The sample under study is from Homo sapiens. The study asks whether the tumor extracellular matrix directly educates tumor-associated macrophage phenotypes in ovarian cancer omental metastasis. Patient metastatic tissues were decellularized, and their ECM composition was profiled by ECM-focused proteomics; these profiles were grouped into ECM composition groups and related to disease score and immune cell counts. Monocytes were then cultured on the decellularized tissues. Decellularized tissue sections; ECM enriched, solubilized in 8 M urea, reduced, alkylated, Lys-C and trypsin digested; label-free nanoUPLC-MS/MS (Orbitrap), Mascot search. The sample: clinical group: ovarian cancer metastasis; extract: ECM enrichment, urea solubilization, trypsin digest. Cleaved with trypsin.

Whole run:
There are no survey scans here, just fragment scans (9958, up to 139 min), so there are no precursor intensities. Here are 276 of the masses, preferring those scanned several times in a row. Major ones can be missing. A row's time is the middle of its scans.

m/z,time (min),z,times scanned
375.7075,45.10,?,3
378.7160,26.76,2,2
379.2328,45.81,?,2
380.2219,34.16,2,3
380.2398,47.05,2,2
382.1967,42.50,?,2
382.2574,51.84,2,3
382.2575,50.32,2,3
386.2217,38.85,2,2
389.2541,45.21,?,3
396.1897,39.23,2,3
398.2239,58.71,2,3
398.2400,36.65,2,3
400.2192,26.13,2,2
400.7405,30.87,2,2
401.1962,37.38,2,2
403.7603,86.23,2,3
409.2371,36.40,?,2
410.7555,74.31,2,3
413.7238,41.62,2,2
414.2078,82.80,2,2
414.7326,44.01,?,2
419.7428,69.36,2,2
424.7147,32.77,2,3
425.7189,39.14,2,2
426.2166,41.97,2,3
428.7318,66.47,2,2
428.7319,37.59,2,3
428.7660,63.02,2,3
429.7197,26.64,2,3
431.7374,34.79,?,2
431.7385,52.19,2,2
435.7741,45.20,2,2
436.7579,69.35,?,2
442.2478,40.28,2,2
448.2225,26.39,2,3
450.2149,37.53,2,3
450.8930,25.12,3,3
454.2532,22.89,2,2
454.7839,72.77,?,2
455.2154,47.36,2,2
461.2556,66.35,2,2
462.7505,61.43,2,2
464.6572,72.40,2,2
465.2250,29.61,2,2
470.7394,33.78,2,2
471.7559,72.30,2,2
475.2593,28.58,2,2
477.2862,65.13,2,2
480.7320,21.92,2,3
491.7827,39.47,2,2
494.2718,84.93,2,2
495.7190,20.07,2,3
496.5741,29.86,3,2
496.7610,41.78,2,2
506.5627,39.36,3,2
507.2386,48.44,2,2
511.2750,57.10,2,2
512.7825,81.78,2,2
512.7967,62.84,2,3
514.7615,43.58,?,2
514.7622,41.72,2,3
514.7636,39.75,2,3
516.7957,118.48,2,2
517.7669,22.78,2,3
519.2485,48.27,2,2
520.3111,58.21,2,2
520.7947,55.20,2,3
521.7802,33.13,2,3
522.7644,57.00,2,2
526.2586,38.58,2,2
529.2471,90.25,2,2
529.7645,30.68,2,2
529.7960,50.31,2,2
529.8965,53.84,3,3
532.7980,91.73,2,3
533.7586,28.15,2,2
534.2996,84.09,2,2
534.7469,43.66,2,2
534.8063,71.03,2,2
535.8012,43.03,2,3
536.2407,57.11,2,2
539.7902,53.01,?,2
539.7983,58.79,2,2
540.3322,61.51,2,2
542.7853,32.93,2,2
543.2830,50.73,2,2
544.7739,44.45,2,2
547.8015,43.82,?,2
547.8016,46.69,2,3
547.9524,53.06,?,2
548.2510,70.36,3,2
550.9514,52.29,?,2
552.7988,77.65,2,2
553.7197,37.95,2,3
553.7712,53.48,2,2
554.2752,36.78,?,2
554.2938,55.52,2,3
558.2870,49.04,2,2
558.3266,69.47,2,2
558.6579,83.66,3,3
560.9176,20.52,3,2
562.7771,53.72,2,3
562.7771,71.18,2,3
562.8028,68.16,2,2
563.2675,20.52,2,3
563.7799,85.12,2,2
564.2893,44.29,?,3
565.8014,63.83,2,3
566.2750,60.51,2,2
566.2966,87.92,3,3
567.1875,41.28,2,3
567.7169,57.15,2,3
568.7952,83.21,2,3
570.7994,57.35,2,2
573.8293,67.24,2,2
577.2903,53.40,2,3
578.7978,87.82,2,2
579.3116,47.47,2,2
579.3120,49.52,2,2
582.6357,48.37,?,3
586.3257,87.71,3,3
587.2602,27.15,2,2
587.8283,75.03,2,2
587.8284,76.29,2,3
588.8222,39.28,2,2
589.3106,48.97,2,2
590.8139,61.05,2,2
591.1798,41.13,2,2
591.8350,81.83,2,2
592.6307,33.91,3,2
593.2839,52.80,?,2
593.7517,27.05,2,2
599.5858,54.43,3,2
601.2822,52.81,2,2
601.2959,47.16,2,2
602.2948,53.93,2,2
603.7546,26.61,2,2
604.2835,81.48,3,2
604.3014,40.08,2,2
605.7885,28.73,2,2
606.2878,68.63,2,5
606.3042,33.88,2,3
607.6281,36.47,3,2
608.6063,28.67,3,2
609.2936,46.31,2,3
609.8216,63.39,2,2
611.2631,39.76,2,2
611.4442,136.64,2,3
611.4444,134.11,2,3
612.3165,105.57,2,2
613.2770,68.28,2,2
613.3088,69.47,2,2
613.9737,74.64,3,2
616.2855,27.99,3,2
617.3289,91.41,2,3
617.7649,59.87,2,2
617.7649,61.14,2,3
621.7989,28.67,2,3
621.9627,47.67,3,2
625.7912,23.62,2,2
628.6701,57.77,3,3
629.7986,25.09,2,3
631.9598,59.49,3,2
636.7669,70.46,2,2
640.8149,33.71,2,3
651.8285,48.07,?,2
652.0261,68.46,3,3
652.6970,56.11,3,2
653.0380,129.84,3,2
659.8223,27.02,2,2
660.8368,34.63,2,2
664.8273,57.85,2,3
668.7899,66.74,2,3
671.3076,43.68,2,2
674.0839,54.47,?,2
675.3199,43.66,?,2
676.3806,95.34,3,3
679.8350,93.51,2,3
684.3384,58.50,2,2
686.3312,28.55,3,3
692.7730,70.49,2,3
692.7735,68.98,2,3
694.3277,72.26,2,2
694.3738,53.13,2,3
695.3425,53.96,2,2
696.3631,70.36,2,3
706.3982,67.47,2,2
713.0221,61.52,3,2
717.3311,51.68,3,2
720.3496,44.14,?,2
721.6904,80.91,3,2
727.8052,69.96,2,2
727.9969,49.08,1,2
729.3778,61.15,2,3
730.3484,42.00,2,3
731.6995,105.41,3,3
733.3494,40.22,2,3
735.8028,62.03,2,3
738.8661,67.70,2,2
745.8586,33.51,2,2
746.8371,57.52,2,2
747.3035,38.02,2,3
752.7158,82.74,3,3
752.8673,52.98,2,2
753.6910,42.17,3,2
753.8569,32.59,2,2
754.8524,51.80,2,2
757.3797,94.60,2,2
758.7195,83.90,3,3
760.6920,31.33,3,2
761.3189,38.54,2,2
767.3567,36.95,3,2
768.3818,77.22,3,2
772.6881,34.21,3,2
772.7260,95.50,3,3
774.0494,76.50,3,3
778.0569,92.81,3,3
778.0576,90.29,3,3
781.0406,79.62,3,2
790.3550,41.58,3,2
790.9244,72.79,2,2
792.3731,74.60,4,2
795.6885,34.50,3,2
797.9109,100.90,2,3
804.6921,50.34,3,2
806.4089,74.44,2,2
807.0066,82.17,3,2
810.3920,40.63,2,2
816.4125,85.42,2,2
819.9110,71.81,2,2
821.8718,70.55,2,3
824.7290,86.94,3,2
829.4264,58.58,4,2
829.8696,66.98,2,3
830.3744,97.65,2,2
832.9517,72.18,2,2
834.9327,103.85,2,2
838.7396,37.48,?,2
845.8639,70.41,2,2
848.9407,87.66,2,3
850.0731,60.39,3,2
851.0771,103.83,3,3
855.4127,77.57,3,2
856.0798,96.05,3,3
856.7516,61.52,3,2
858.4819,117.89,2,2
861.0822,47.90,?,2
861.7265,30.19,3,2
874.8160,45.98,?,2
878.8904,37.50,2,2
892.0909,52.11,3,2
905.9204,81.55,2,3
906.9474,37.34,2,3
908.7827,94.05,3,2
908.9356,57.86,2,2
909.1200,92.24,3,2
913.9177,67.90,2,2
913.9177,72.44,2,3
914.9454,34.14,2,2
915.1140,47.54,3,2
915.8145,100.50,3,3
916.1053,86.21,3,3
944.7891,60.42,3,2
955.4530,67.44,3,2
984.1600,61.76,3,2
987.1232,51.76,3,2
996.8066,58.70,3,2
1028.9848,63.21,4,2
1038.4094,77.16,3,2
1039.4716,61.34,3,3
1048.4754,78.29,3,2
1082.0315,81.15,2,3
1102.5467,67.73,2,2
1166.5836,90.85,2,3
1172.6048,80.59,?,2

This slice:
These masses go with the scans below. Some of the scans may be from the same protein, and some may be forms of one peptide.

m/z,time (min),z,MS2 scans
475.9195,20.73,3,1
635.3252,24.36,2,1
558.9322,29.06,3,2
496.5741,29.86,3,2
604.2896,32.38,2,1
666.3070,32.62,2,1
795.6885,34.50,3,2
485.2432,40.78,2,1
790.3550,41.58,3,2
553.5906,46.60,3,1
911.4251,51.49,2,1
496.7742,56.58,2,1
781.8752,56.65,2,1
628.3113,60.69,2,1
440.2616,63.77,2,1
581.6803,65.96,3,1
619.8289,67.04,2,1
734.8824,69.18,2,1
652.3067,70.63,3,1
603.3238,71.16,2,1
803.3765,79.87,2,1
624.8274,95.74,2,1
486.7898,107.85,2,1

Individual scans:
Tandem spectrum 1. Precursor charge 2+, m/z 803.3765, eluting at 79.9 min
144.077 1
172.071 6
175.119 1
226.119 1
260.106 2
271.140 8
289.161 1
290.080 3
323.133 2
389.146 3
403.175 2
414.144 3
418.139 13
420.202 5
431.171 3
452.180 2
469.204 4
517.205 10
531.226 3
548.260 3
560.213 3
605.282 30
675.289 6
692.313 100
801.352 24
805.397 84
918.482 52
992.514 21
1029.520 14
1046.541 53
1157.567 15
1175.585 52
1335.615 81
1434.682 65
Interpretation: [Carbamyl]-QVC[Carbamidomethyl]EQLISGQMNR
Assignment confidence: fairly confident, 90%
Also possible: none in contention
Protein: Collagen alpha-1(XII) chain (COL12A1, Q99715)
Peak labels: 144.077: a1; 172.071: b1; 175.119: y1; 260.106: VC[Carbamidomethyl] internal; 271.140: b2; 289.161: y2; 290.080: C[Carbamidomethyl]E internal; 389.146: VC[Carbamidomethyl]E internal; 403.175: a3; 414.144: b3-NH3; 418.139: C[Carbamidomethyl]EQ internal; 420.202: y3; 431.171: b3; 517.205: VC[Carbamidomethyl]EQ internal; 531.226: C[Carbamidomethyl]EQL internal; 548.260: y4; 560.213: b4; 605.282: y5; 675.289: y6-NH3; 692.313: y6; 801.352: b6; 805.397: y7; 918.482: y8; 1029.520: y9-NH3; 1046.541: y9; 1157.567: y10-H2O; 1175.585: y10; 1335.615: y11; 1434.682: y12

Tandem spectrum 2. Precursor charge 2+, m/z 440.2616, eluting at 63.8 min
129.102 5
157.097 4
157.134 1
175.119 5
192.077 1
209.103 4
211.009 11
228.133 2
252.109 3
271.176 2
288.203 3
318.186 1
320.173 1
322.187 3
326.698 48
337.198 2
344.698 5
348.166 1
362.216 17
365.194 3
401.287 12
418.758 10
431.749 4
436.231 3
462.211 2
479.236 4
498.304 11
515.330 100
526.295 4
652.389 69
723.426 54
Interpretation: [Carbamyl]-ALHNLLR
Assignment confidence: leaning, 80%
Also possible: none in contention
Protein: G-prodeshotein coupled receptor 4 (GPR4, P46093), if the peptide is right
Peak labels: 175.119: y1; 228.133: b2; 252.109: HN internal; 271.176: y2-NH3; 288.203: y2; 318.186: y5-NH3++; 326.698: y5++; 337.198: a3; 365.194: b3; 401.287: y3; 431.749: p-NH3++; 462.211: b4-NH3; 479.236: b4; 498.304: y4-NH3; 515.330: y4; 652.389: y5

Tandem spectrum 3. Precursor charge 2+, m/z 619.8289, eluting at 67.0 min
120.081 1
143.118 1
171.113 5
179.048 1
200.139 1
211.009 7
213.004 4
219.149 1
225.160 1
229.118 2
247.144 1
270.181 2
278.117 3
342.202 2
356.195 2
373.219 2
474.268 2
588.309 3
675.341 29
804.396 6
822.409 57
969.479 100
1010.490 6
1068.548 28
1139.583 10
Interpretation: VAVFFSNTPTR
Assignment confidence: confident, 99%
Also possible: none in contention
Protein: Collagen alpha-3(VI) chain (COL6A3, P12111)
Peak labels: 120.081: F immonium; 143.118: a2; 171.113: b2; 219.149: VF-CO internal; 247.144: VF internal; 270.181: b3; 356.195: y3-NH3; 373.219: y3; 474.268: y4; 588.309: y5; 675.341: y6; 804.396: y7-H2O; 822.409: y7; 969.479: y8; 1068.548: y9; 1139.583: y10

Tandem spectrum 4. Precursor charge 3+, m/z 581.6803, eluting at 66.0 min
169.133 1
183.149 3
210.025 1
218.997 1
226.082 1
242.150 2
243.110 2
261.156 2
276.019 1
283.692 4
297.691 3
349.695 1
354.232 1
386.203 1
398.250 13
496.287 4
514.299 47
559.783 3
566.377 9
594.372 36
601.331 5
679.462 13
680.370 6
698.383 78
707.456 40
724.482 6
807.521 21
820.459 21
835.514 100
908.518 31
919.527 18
Interpretation: RLQPVLQPLPSPGVGGK
Assignment confidence: confident, 99%
Also possible: none in contention
Protein: Collagen alpha-3(VI) chain (COL6A3, P12111)
Peak labels: 242.150: LQ internal; 261.156: y3; 297.691: b5++; 349.695: y8++; 354.232: b6++; 398.250: b3; 514.299: y6; 566.377: a5; 594.372: b5; 601.331: y7; 679.462: a6; 680.370: y8-H2O; 698.383: y8; 707.456: b6; 807.521: a7; 835.514: b7; 908.518: y10

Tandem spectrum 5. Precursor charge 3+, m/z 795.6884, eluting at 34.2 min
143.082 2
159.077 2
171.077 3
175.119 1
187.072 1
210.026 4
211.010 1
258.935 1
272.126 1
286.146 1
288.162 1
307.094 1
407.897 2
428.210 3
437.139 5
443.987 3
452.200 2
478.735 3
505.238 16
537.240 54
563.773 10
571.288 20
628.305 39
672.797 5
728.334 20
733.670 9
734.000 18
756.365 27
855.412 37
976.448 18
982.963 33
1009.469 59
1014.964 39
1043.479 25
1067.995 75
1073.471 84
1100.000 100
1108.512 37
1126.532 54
Interpretation: GEP[Oxidation]GP[Oxidation]GGRPGFP[Oxidation]GTP[Oxidation]GM[Oxidation]QGPP[Oxidation]GER
Assignment confidence: doubtful, 15%
Also possible: GEP[Oxidation]GPGGRP[Oxidation]GFP[Oxidation]GTP[Oxidation]GM[Oxidation]QGPP[Oxidation]GER - doubtful, 15%
Protein: Collagen alpha-1(XII) chain (COL12A1, Q99715), if the peptide is right
Peak labels (best match): 143.082: P[Oxidation]G-CO internal; 159.077: a2; 171.077: P[Oxidation]G internal; 175.119: y1; 187.072: b2; 272.126: a3; 286.146: y5++; 452.200: y8++; 505.238: y10-CH4SO++; 537.240: y10++; 571.288: y5; 628.305: y6; 672.797: y13++; 733.670: y22+++; 734.000: y22+++ iso1; 756.365: y7; 982.963: y20-CH4SO++; 1009.469: y10-CH4SO; 1014.964: y20++; 1043.479: y21++; 1067.995: y22-CH4SO++; 1073.471: y10; 1100.000: y22++

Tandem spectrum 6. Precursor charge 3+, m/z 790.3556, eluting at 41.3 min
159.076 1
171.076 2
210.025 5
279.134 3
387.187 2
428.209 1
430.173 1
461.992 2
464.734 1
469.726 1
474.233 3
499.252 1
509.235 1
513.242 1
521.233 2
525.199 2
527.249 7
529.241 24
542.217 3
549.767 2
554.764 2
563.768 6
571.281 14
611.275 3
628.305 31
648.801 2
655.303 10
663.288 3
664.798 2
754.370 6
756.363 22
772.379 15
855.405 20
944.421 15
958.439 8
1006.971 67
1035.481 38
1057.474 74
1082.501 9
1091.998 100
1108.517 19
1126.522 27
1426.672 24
Interpretation: GEP[Oxidation]GPGGRP[Oxidation]GFP[Oxidation]GTP[Oxidation]GMQGPP[Oxidation]GER
Assignment confidence: tentative, 40%
Also possible: none in contention
Protein: Collagen alpha-1(XII) chain (COL12A1, Q99715), if the peptide is right
Peak labels: 159.076: a2; 171.076: P[Oxidation]G internal; 430.173: P[Oxidation]GMQ internal; 474.233: y4; 521.233: b11++; 529.241: y10++; 571.281: y5; 611.275: y6-NH3; 628.305: y6; 664.798: y13++; 756.363: y7; 944.421: y9; 958.439: y19++; 1006.971: y20++; 1035.481: y21++; 1057.474: y10; 1091.998: y22++

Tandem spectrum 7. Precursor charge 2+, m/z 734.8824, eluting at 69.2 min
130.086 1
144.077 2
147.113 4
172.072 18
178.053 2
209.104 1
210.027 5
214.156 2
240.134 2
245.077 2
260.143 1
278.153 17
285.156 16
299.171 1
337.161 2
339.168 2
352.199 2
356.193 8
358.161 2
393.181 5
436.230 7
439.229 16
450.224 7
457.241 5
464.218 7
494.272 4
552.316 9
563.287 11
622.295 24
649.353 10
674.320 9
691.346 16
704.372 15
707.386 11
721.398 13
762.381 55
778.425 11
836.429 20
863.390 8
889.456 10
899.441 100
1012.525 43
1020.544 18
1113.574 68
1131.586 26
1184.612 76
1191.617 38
Interpretation: [Carbamyl]-QIATLHAQVADMK
Assignment confidence: fairly confident, 90%
Also possible: none in contention
Protein: Myosin-9 (MYH9, P35579)
Peak labels: 130.086: y1-NH3; 144.077: a1; 147.113: y1; 172.072: b1; 209.104: HA internal; 260.143: y2-H2O; 278.153: y2; 285.156: b2; 299.171: AQV internal; 337.161: HAQ internal; 339.168: b3-NH3; 352.199: TLH internal; 356.193: b3; 393.181: y3; 436.230: HAQV internal; 439.229: b4-H2O; 450.224: y8++; 457.241: b4; 464.218: y4; 494.272: b9-H2O++; 552.316: b5-H2O; 563.287: y5; 649.353: y12++; 674.320: y6-NH3; 691.346: y6; 707.386: b6; 762.381: y7; 778.425: b7; 889.456: b8-NH3; 899.441: y8; 1012.525: y9; 1113.574: y10; 1184.612: y11; 1191.617: b11

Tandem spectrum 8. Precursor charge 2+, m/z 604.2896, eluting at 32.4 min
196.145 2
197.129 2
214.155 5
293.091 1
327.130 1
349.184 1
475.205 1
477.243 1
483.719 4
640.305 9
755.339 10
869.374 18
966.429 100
Interpretation: QIPNDYQSSR
Assignment confidence: confident, 99%
Also possible: none in contention
Protein: Collagen alpha-1(XII) chain (COL12A1, Q99715)
Peak labels: 214.155: a2; 327.130: PND internal; 349.184: y3; 475.205: y8-NH3++; 477.243: y4; 483.719: y8++; 640.305: y5; 755.339: y6; 869.374: y7; 966.429: y8

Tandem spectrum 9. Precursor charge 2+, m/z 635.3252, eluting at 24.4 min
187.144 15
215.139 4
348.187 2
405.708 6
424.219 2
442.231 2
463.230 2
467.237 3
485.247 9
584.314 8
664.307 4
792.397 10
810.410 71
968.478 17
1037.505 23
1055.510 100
Interpretation: TLSGTPEVHSNK
Assignment confidence: confident, 99%
Also possible: none in contention
Protein: Collagen alpha-3(VI) chain (COL6A3, P12111)
Peak labels: 187.144: a2; 215.139: b2; 348.187: y3; 405.708: y7++; 442.231: b5-H2O; 463.230: PEVH internal; 467.237: y4-H2O; 485.247: y4; 584.314: y5; 664.307: PEVHSN internal; 792.397: y7-H2O; 810.410: y7; 968.478: y9; 1037.505: y10-H2O; 1055.510: y10

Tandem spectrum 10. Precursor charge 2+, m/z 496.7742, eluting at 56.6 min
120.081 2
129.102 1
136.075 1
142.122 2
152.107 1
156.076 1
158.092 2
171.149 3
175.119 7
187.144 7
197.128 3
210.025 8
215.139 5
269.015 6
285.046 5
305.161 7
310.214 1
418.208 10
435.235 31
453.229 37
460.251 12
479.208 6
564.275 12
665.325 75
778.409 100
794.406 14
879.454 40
Interpretation: LTLTEPYR
Assignment confidence: confident, 99%
Also possible: none in contention
Protein: Adipocyte enhancer-binding protein 1 (AEBP1, Q8IUX7)
Peak labels: 136.075: Y immonium; 158.092: y1-NH3; 175.119: y1; 187.144: a2; 197.128: b2-H2O; 215.139: b2; 310.214: b3-H2O; 418.208: y3-NH3; 435.235: y3; 564.275: y4; 665.325: y5; 778.409: y6; 879.454: y7

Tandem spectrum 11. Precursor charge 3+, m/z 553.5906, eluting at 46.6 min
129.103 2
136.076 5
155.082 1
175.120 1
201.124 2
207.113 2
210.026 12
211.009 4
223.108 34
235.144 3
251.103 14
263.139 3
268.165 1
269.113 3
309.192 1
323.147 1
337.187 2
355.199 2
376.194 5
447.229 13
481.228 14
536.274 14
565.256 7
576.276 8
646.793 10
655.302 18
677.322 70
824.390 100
Interpretation: SYVYANHFTEAGGSR
Assignment confidence: confident, 99%
Also possible: none in contention
Protein: Collagen alpha-3(VI) chain (COL6A3, P12111)
Peak labels: 136.076: Y immonium; 175.120: y1; 223.108: a2; 235.144: YV-CO internal; 251.103: b2; 263.139: YV internal; 323.147: ANH internal; 376.194: y4; 447.229: y5; 481.228: y9++; 565.256: y11-NH3++; 576.276: y6; 646.793: y12-NH3++; 655.302: y12++; 677.322: y7; 824.390: y8

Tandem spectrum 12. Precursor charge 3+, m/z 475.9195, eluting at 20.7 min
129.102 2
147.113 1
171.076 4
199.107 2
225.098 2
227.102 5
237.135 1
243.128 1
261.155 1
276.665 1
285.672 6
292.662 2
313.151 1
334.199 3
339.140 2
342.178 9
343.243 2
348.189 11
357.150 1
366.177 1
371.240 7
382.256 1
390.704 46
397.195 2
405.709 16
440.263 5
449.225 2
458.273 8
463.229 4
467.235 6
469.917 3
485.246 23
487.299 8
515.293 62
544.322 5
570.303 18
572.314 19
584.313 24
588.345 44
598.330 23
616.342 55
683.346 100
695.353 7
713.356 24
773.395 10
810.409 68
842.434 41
Relative to scan 9, the neutral mass is about 156.10 Da heavier. Shared peaks include scan 9's y3, y4, y5, y7 and y7++. Moved by the same mass: scan 9's b2 to 371.240 (b3 here).
Interpretation: RTLSGTPEVHSNK
Assignment confidence: confident, 99%
Also possible: none in contention
Protein: Collagen alpha-3(VI) chain (COL6A3, P12111)
Peak labels: 129.102: y1-H2O; 147.113: y1; 199.107: TP internal; 225.098: HS internal; 227.102: PE internal; 237.135: VH internal; 243.128: y4++; 261.155: y2; 292.662: y5++; 339.140: HSN internal; 343.243: a3; 348.189: y3; 366.177: EVH internal; 371.240: b3; 397.195: y7-NH3++; 405.709: y7++; 440.263: b4-H2O; 458.273: b4; 463.229: PEVH internal; 467.235: y4-H2O; 469.917: p-H2O+++; 485.246: y4; 487.299: a5; 515.293: b5; 584.313: y5; 588.345: a6; 598.330: b6-H2O; 616.342: b6; 695.353: y6-H2O; 713.356: y6; 810.409: y7; 842.434: b8

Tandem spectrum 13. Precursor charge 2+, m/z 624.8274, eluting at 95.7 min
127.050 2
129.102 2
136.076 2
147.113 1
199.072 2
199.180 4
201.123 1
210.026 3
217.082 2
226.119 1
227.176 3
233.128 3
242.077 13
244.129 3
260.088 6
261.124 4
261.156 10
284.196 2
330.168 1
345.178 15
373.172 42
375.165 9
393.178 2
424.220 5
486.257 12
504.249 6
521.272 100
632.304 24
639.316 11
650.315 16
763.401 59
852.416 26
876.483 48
Interpretation: [Carbamyl]-TDLLLEPYNK
Assignment confidence: fairly confident, 90%
Also possible: none in contention
Protein: Myosin-9 (MYH9, P35579)
Peak labels: 129.102: y1-H2O; 136.076: Y immonium; 147.113: y1; 199.180: LL-CO internal; 227.176: LL internal; 233.128: PY-CO internal; 242.077: b2-H2O; 244.129: y2-NH3; 260.088: b2; 261.124: PY internal; 261.156: y2; 345.178: a3; 373.172: b3; 375.165: PYN internal; 424.220: y3; 486.257: b4; 504.249: y4-NH3; 521.272: y4; 632.304: y5-H2O; 650.315: y5; 763.401: y6; 876.483: y7

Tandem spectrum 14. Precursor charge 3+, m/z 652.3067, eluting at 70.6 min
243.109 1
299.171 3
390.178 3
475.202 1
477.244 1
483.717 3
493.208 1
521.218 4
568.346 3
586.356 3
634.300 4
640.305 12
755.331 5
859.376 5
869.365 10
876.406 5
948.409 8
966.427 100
Against scan 8, this peptide measures about 747.33 Da heavier. Shared peaks include that scan's y4, y5, y6, y7, y8 and y8++.
Interpretation: FNQMLNQIPNDYQSSR
Assignment confidence: confident, 99%
Also possible: none in contention
Protein: Collagen alpha-1(XII) chain (COL12A1, Q99715)
Peak labels: 243.109: NQ internal; 390.178: b3; 475.202: y8-NH3++; 477.244: y4; 483.717: y8++; 521.218: b4; 634.300: b5; 640.305: y5; 755.331: y6; 859.376: b7-NH3; 869.365: y7; 876.406: b7; 948.409: y8-H2O; 966.427: y8

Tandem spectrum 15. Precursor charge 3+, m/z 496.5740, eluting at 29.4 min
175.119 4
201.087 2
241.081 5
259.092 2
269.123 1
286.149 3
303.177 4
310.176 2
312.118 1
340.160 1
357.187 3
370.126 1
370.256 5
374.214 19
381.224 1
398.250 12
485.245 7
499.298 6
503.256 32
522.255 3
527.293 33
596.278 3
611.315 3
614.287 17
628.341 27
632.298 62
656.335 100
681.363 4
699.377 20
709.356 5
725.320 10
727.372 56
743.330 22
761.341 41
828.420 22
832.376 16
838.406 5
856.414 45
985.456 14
Interpretation: RQLEEAEEEAQR
Assignment confidence: confident, 99%
Also possible: none in contention
Protein: Myosin-9 (MYH9, P35579)
Peak labels: 175.119: y1; 201.087: EA internal; 241.081: EE-H2O internal; 259.092: EE internal; 286.149: y2-NH3; 303.177: y2; 357.187: y3-NH3; 370.256: a3; 374.214: y3; 381.224: b3-NH3; 398.250: b3; 485.245: y4-H2O; 499.298: a4; 503.256: y4; 527.293: b4; 614.287: y5-H2O; 628.341: a5; 632.298: y5; 656.335: b5; 699.377: a6; 709.356: b6-H2O; 727.372: b6; 743.330: y6-H2O; 761.341: y6; 828.420: a7; 832.376: y7; 838.406: b7-H2O; 856.414: b7; 985.456: b8

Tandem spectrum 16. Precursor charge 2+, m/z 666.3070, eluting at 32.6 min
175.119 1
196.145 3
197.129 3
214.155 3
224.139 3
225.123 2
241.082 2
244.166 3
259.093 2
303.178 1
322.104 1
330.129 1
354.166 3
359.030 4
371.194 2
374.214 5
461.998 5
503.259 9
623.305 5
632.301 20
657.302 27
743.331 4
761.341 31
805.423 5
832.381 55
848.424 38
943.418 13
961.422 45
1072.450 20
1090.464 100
Relative to scan 15, the neutral mass is about 156.10 Da lighter. The peaks in common include that scan's y1, y2, y3, y4, y5, y6 and y7. Shifted by that mass: that scan's b4 to 371.194 (b3 here).
Interpretation: QLEEAEEEAQR
Assignment confidence: confident, 99%
Also possible: none in contention
Protein: Myosin-9 (MYH9, P35579)
Peak labels: 175.119: y1; 214.155: a2; 224.139: b2-H2O; 225.123: b2-NH3; 241.082: EE-H2O internal; 259.093: EE internal; 303.178: y2; 330.129: EEA internal; 354.166: b3-NH3; 371.194: b3; 374.214: y3; 503.259: y4; 632.301: y5; 657.302: p-H2O++; 743.331: y6-H2O; 761.341: y6; 832.381: y7; 943.418: y8-H2O; 961.422: y8; 1072.450: y9-H2O; 1090.464: y9

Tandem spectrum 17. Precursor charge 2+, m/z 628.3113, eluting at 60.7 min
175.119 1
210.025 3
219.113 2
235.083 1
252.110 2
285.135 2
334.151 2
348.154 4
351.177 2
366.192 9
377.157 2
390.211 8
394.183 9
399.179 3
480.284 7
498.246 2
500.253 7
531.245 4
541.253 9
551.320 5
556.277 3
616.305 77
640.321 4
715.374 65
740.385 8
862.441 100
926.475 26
Interpretation: [Carbamyl]-VNHFVPEAGSR
Assignment confidence: leaning, 80%
Also possible: none in contention
Protein: Collagen alpha-3(VI) chain (COL6A3, P12111), if the peptide is right
Peak labels: 175.119: y1; 252.110: NH internal; 285.135: HF internal; 366.192: a3; 377.157: b3-NH3; 390.211: y4; 394.183: b3; 399.179: NHF internal; 498.246: NHFV internal; 500.253: y9++; 541.253: b4; 616.305: y6; 640.321: b5; 715.374: y7; 862.441: y8

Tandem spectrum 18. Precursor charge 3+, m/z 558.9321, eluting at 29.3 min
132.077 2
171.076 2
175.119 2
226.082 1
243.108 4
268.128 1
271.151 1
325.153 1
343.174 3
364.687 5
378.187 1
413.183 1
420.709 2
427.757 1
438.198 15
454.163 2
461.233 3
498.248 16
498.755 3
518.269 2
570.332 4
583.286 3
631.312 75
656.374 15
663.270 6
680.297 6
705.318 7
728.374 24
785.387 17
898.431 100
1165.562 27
Interpretation: NQP[Oxidation]GPP[Oxidation]GPP[Oxidation]GPP[Oxidation]GSAGAR
Assignment confidence: leaning, 70%
Also possible: none in contention
Protein: Collagen alpha-1(XII) chain (COL12A1, Q99715), if the peptide is right
Peak labels: 171.076: P[Oxidation]G internal; 175.119: y1; 226.082: b2-NH3; 243.108: b2; 268.128: P[Oxidation]GP internal; 325.153: GPP[Oxidation]G internal; 364.687: y8++; 413.183: b4; 438.198: P[Oxidation]GPP[Oxidation]G internal; 498.248: y11++; 518.269: y6; 583.286: y13++; 631.312: y7; 663.270: b7-NH3; 680.297: b7; 728.374: y8; 785.387: y9; 898.431: y10; 1165.562: y13

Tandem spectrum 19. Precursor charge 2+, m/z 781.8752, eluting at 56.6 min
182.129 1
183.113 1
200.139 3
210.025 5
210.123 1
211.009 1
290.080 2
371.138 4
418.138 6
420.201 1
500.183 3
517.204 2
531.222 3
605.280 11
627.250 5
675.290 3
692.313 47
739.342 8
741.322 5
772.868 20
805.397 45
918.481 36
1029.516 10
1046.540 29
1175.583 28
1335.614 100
Compared with scan 1, the neutral mass is about 43.00 Da lighter. The peaks in common include that scan's y3, y5, y6, y7, y8, y9, y10 and y11. Moved by the same mass: scan 1's b4 to 517.204.
Interpretation: QVC[Carbamidomethyl]EQLISGQMNR
Assignment confidence: confident, 99%
Also possible: none in contention
Protein: Collagen alpha-1(XII) chain (COL12A1, Q99715)
Peak labels: 200.139: a2; 210.123: b2-H2O; 290.080: C[Carbamidomethyl]E internal; 371.138: b3-NH3; 418.138: C[Carbamidomethyl]EQ internal; 420.201: y3; 500.183: b4-NH3; 517.204: b4; 531.222: C[Carbamidomethyl]EQL internal; 605.280: y5; 627.250: b5-H2O; 675.290: y6-NH3; 692.313: y6; 741.322: b6-NH3; 772.868: p-H2O++; 805.397: y7; 918.481: y8; 1029.516: y9-NH3; 1046.540: y9; 1175.583: y10; 1335.614: y11

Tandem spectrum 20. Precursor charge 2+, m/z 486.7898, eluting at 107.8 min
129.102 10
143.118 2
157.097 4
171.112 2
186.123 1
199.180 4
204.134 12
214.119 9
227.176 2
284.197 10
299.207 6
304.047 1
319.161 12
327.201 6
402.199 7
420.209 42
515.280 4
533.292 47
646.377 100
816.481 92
Interpretation: [Carbamyl]-IGILITDGK
Assignment confidence: fairly confident, 90%
Also possible: none in contention
Protein: Collagen alpha-1(XIV) chain (COL14A1, Q05707)
Peak labels: 129.102: a1; 143.118: GI-CO internal; 157.097: b1; 171.112: GI internal; 186.123: a2; 199.180: IL-CO internal; 204.134: y2; 214.119: b2; 227.176: IL internal; 284.197: GIL internal; 299.207: a3; 319.161: y3; 327.201: b3; 402.199: y4-H2O; 420.209: y4; 515.280: y5-H2O; 533.292: y5; 646.377: y6; 816.481: y8

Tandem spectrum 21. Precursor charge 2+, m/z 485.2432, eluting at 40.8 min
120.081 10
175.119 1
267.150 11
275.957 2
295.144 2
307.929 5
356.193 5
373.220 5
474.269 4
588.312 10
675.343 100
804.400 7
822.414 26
Compared with scan 3, the neutral mass is about 269.17 Da lighter. Shared peaks include scan 3's y3, y4, y5, y6 and y7.
Interpretation: FFSNTPTR
Assignment confidence: confident, 99%
Also possible: none in contention
Protein: Collagen alpha-3(VI) chain (COL6A3, P12111)
Peak labels: 120.081: F immonium; 175.119: y1; 267.150: a2; 295.144: b2; 356.193: y3-NH3; 373.220: y3; 474.269: y4; 588.312: y5; 675.343: y6; 804.400: y7-H2O; 822.414: y7

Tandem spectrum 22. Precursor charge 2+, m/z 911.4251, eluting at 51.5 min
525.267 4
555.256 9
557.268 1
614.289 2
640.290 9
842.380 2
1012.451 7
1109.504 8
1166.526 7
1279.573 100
Interpretation: TGTP[Oxidation]GLP[Oxidation]GPP[Oxidation]GPMGPP[Oxidation]GDR
Assignment confidence: doubtful, 35%
Also possible: none in contention
Protein: Collagen alpha-1(XII) chain (COL12A1, Q99715), if the peptide is right
Peak labels: 525.267: b6-H2O; 555.256: y11++; 557.268: y5; 614.289: y6; 640.290: y13++; 842.380: y8; 1012.451: y10; 1109.504: y11; 1166.526: y12; 1279.573: y13

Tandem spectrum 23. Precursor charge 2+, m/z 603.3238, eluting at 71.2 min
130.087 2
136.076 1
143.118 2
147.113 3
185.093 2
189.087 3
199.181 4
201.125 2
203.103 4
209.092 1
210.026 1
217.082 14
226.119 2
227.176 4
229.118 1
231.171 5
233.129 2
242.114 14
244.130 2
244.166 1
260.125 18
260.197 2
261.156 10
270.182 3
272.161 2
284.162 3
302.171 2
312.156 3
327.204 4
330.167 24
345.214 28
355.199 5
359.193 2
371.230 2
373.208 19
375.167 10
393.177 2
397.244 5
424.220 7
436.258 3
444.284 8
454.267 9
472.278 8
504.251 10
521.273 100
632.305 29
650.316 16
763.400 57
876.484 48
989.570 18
Compared with scan 13, the neutral mass is about 43.01 Da lighter. The peaks in common include that scan's y1, y2, y3, y4, y5, y6 and y7. Moved by the same mass: scan 13's b2 to 217.082, b3 to 330.167.
Interpretation: TDLLLEPYNK
Assignment confidence: confident, 99%
Also possible: none in contention
Protein: Myosin-9 (MYH9, P35579)
Peak labels: 130.087: y1-NH3; 136.076: Y immonium; 147.113: y1; 189.087: a2; 199.181: LL-CO internal; 201.125: DL-CO internal; 217.082: b2; 227.176: LL internal; 229.118: DL internal; 244.130: y2-NH3; 261.156: y2; 302.171: a3; 312.156: b3-H2O; 330.167: b3; 375.167: PYN internal; 424.220: y3; 504.251: y4-NH3; 521.273: y4; 632.305: y5-H2O; 650.316: y5; 763.400: y6; 876.484: y7; 989.570: y8

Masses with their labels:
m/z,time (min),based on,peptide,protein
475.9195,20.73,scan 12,RTLSGTPEVHSNK,COL6A3
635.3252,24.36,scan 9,TLSGTPEVHSNK,COL6A3
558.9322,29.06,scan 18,NQP[Oxidation]GPP[Oxidation]GPP[Oxidation]GPP[Oxidation]GSAGAR (uncertain),"COL12A1, if the peptide is right"
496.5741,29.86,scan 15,RQLEEAEEEAQR,MYH9
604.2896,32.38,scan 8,QIPNDYQSSR,COL12A1
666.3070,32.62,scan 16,QLEEAEEEAQR,MYH9
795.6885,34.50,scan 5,GEP[Oxidation]GP[Oxidation]GGRPGFP[Oxidation]GTP[Oxidation]GM[Oxidation]QGPP[Oxidation]GER (only a guess),"COL12A1, if the peptide is right"
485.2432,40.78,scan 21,FFSNTPTR,COL6A3
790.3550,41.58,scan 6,GEP[Oxidation]GPGGRP[Oxidation]GFP[Oxidation]GTP[Oxidation]GMQGPP[Oxidation]GER (only a guess),"COL12A1, if the peptide is right"
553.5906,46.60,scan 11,SYVYANHFTEAGGSR,COL6A3
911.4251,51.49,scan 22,TGTP[Oxidation]GLP[Oxidation]GPP[Oxidation]GPMGPP[Oxidation]GDR (only a guess),"COL12A1, if the peptide is right"
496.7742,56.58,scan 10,LTLTEPYR,AEBP1
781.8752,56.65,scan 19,QVC[Carbamidomethyl]EQLISGQMNR,COL12A1
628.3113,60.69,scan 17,[Carbamyl]-VNHFVPEAGSR (uncertain),"COL6A3, if the peptide is right"
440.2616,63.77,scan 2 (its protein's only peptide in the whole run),[Carbamyl]-ALHNLLR (uncertain),"GPR4, if the peptide is right (rests on one peptide)"
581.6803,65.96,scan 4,RLQPVLQPLPSPGVGGK,COL6A3
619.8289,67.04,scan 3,VAVFFSNTPTR,COL6A3
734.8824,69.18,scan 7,[Carbamyl]-QIATLHAQVADMK,MYH9
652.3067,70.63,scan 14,FNQMLNQIPNDYQSSR,COL12A1
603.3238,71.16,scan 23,TDLLLEPYNK,MYH9
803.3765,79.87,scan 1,[Carbamyl]-QVC[Carbamidomethyl]EQLISGQMNR,COL12A1
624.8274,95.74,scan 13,[Carbamyl]-TDLLLEPYNK,MYH9
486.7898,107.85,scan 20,[Carbamyl]-IGILITDGK,COL14A1

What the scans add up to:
- Scans 1, 8, 14 and 19: 3 peptides of Collagen alpha-1(XII) chain (COL12A1, Q99715). These scans cover residues 2910-2938 of its 3063 residues. Scans 5, 6, 18 and 22 may belong here too.
- Scans 3, 4, 9, 11, 12 and 21: 6 peptides of Collagen alpha-3(VI) chain (COL6A3, P12111). These scans cover residues 625-637, 724-738, 1215-1231 and 2511-2521 of its 3177 residues. Scan 17 may belong here too.
- Scans 7, 13, 15, 16 and 23: 4 peptides of Myosin-9 (MYH9, P35579). These scans cover residues 290-299, 1358-1370 and 1877-1888 of its 1960 residues.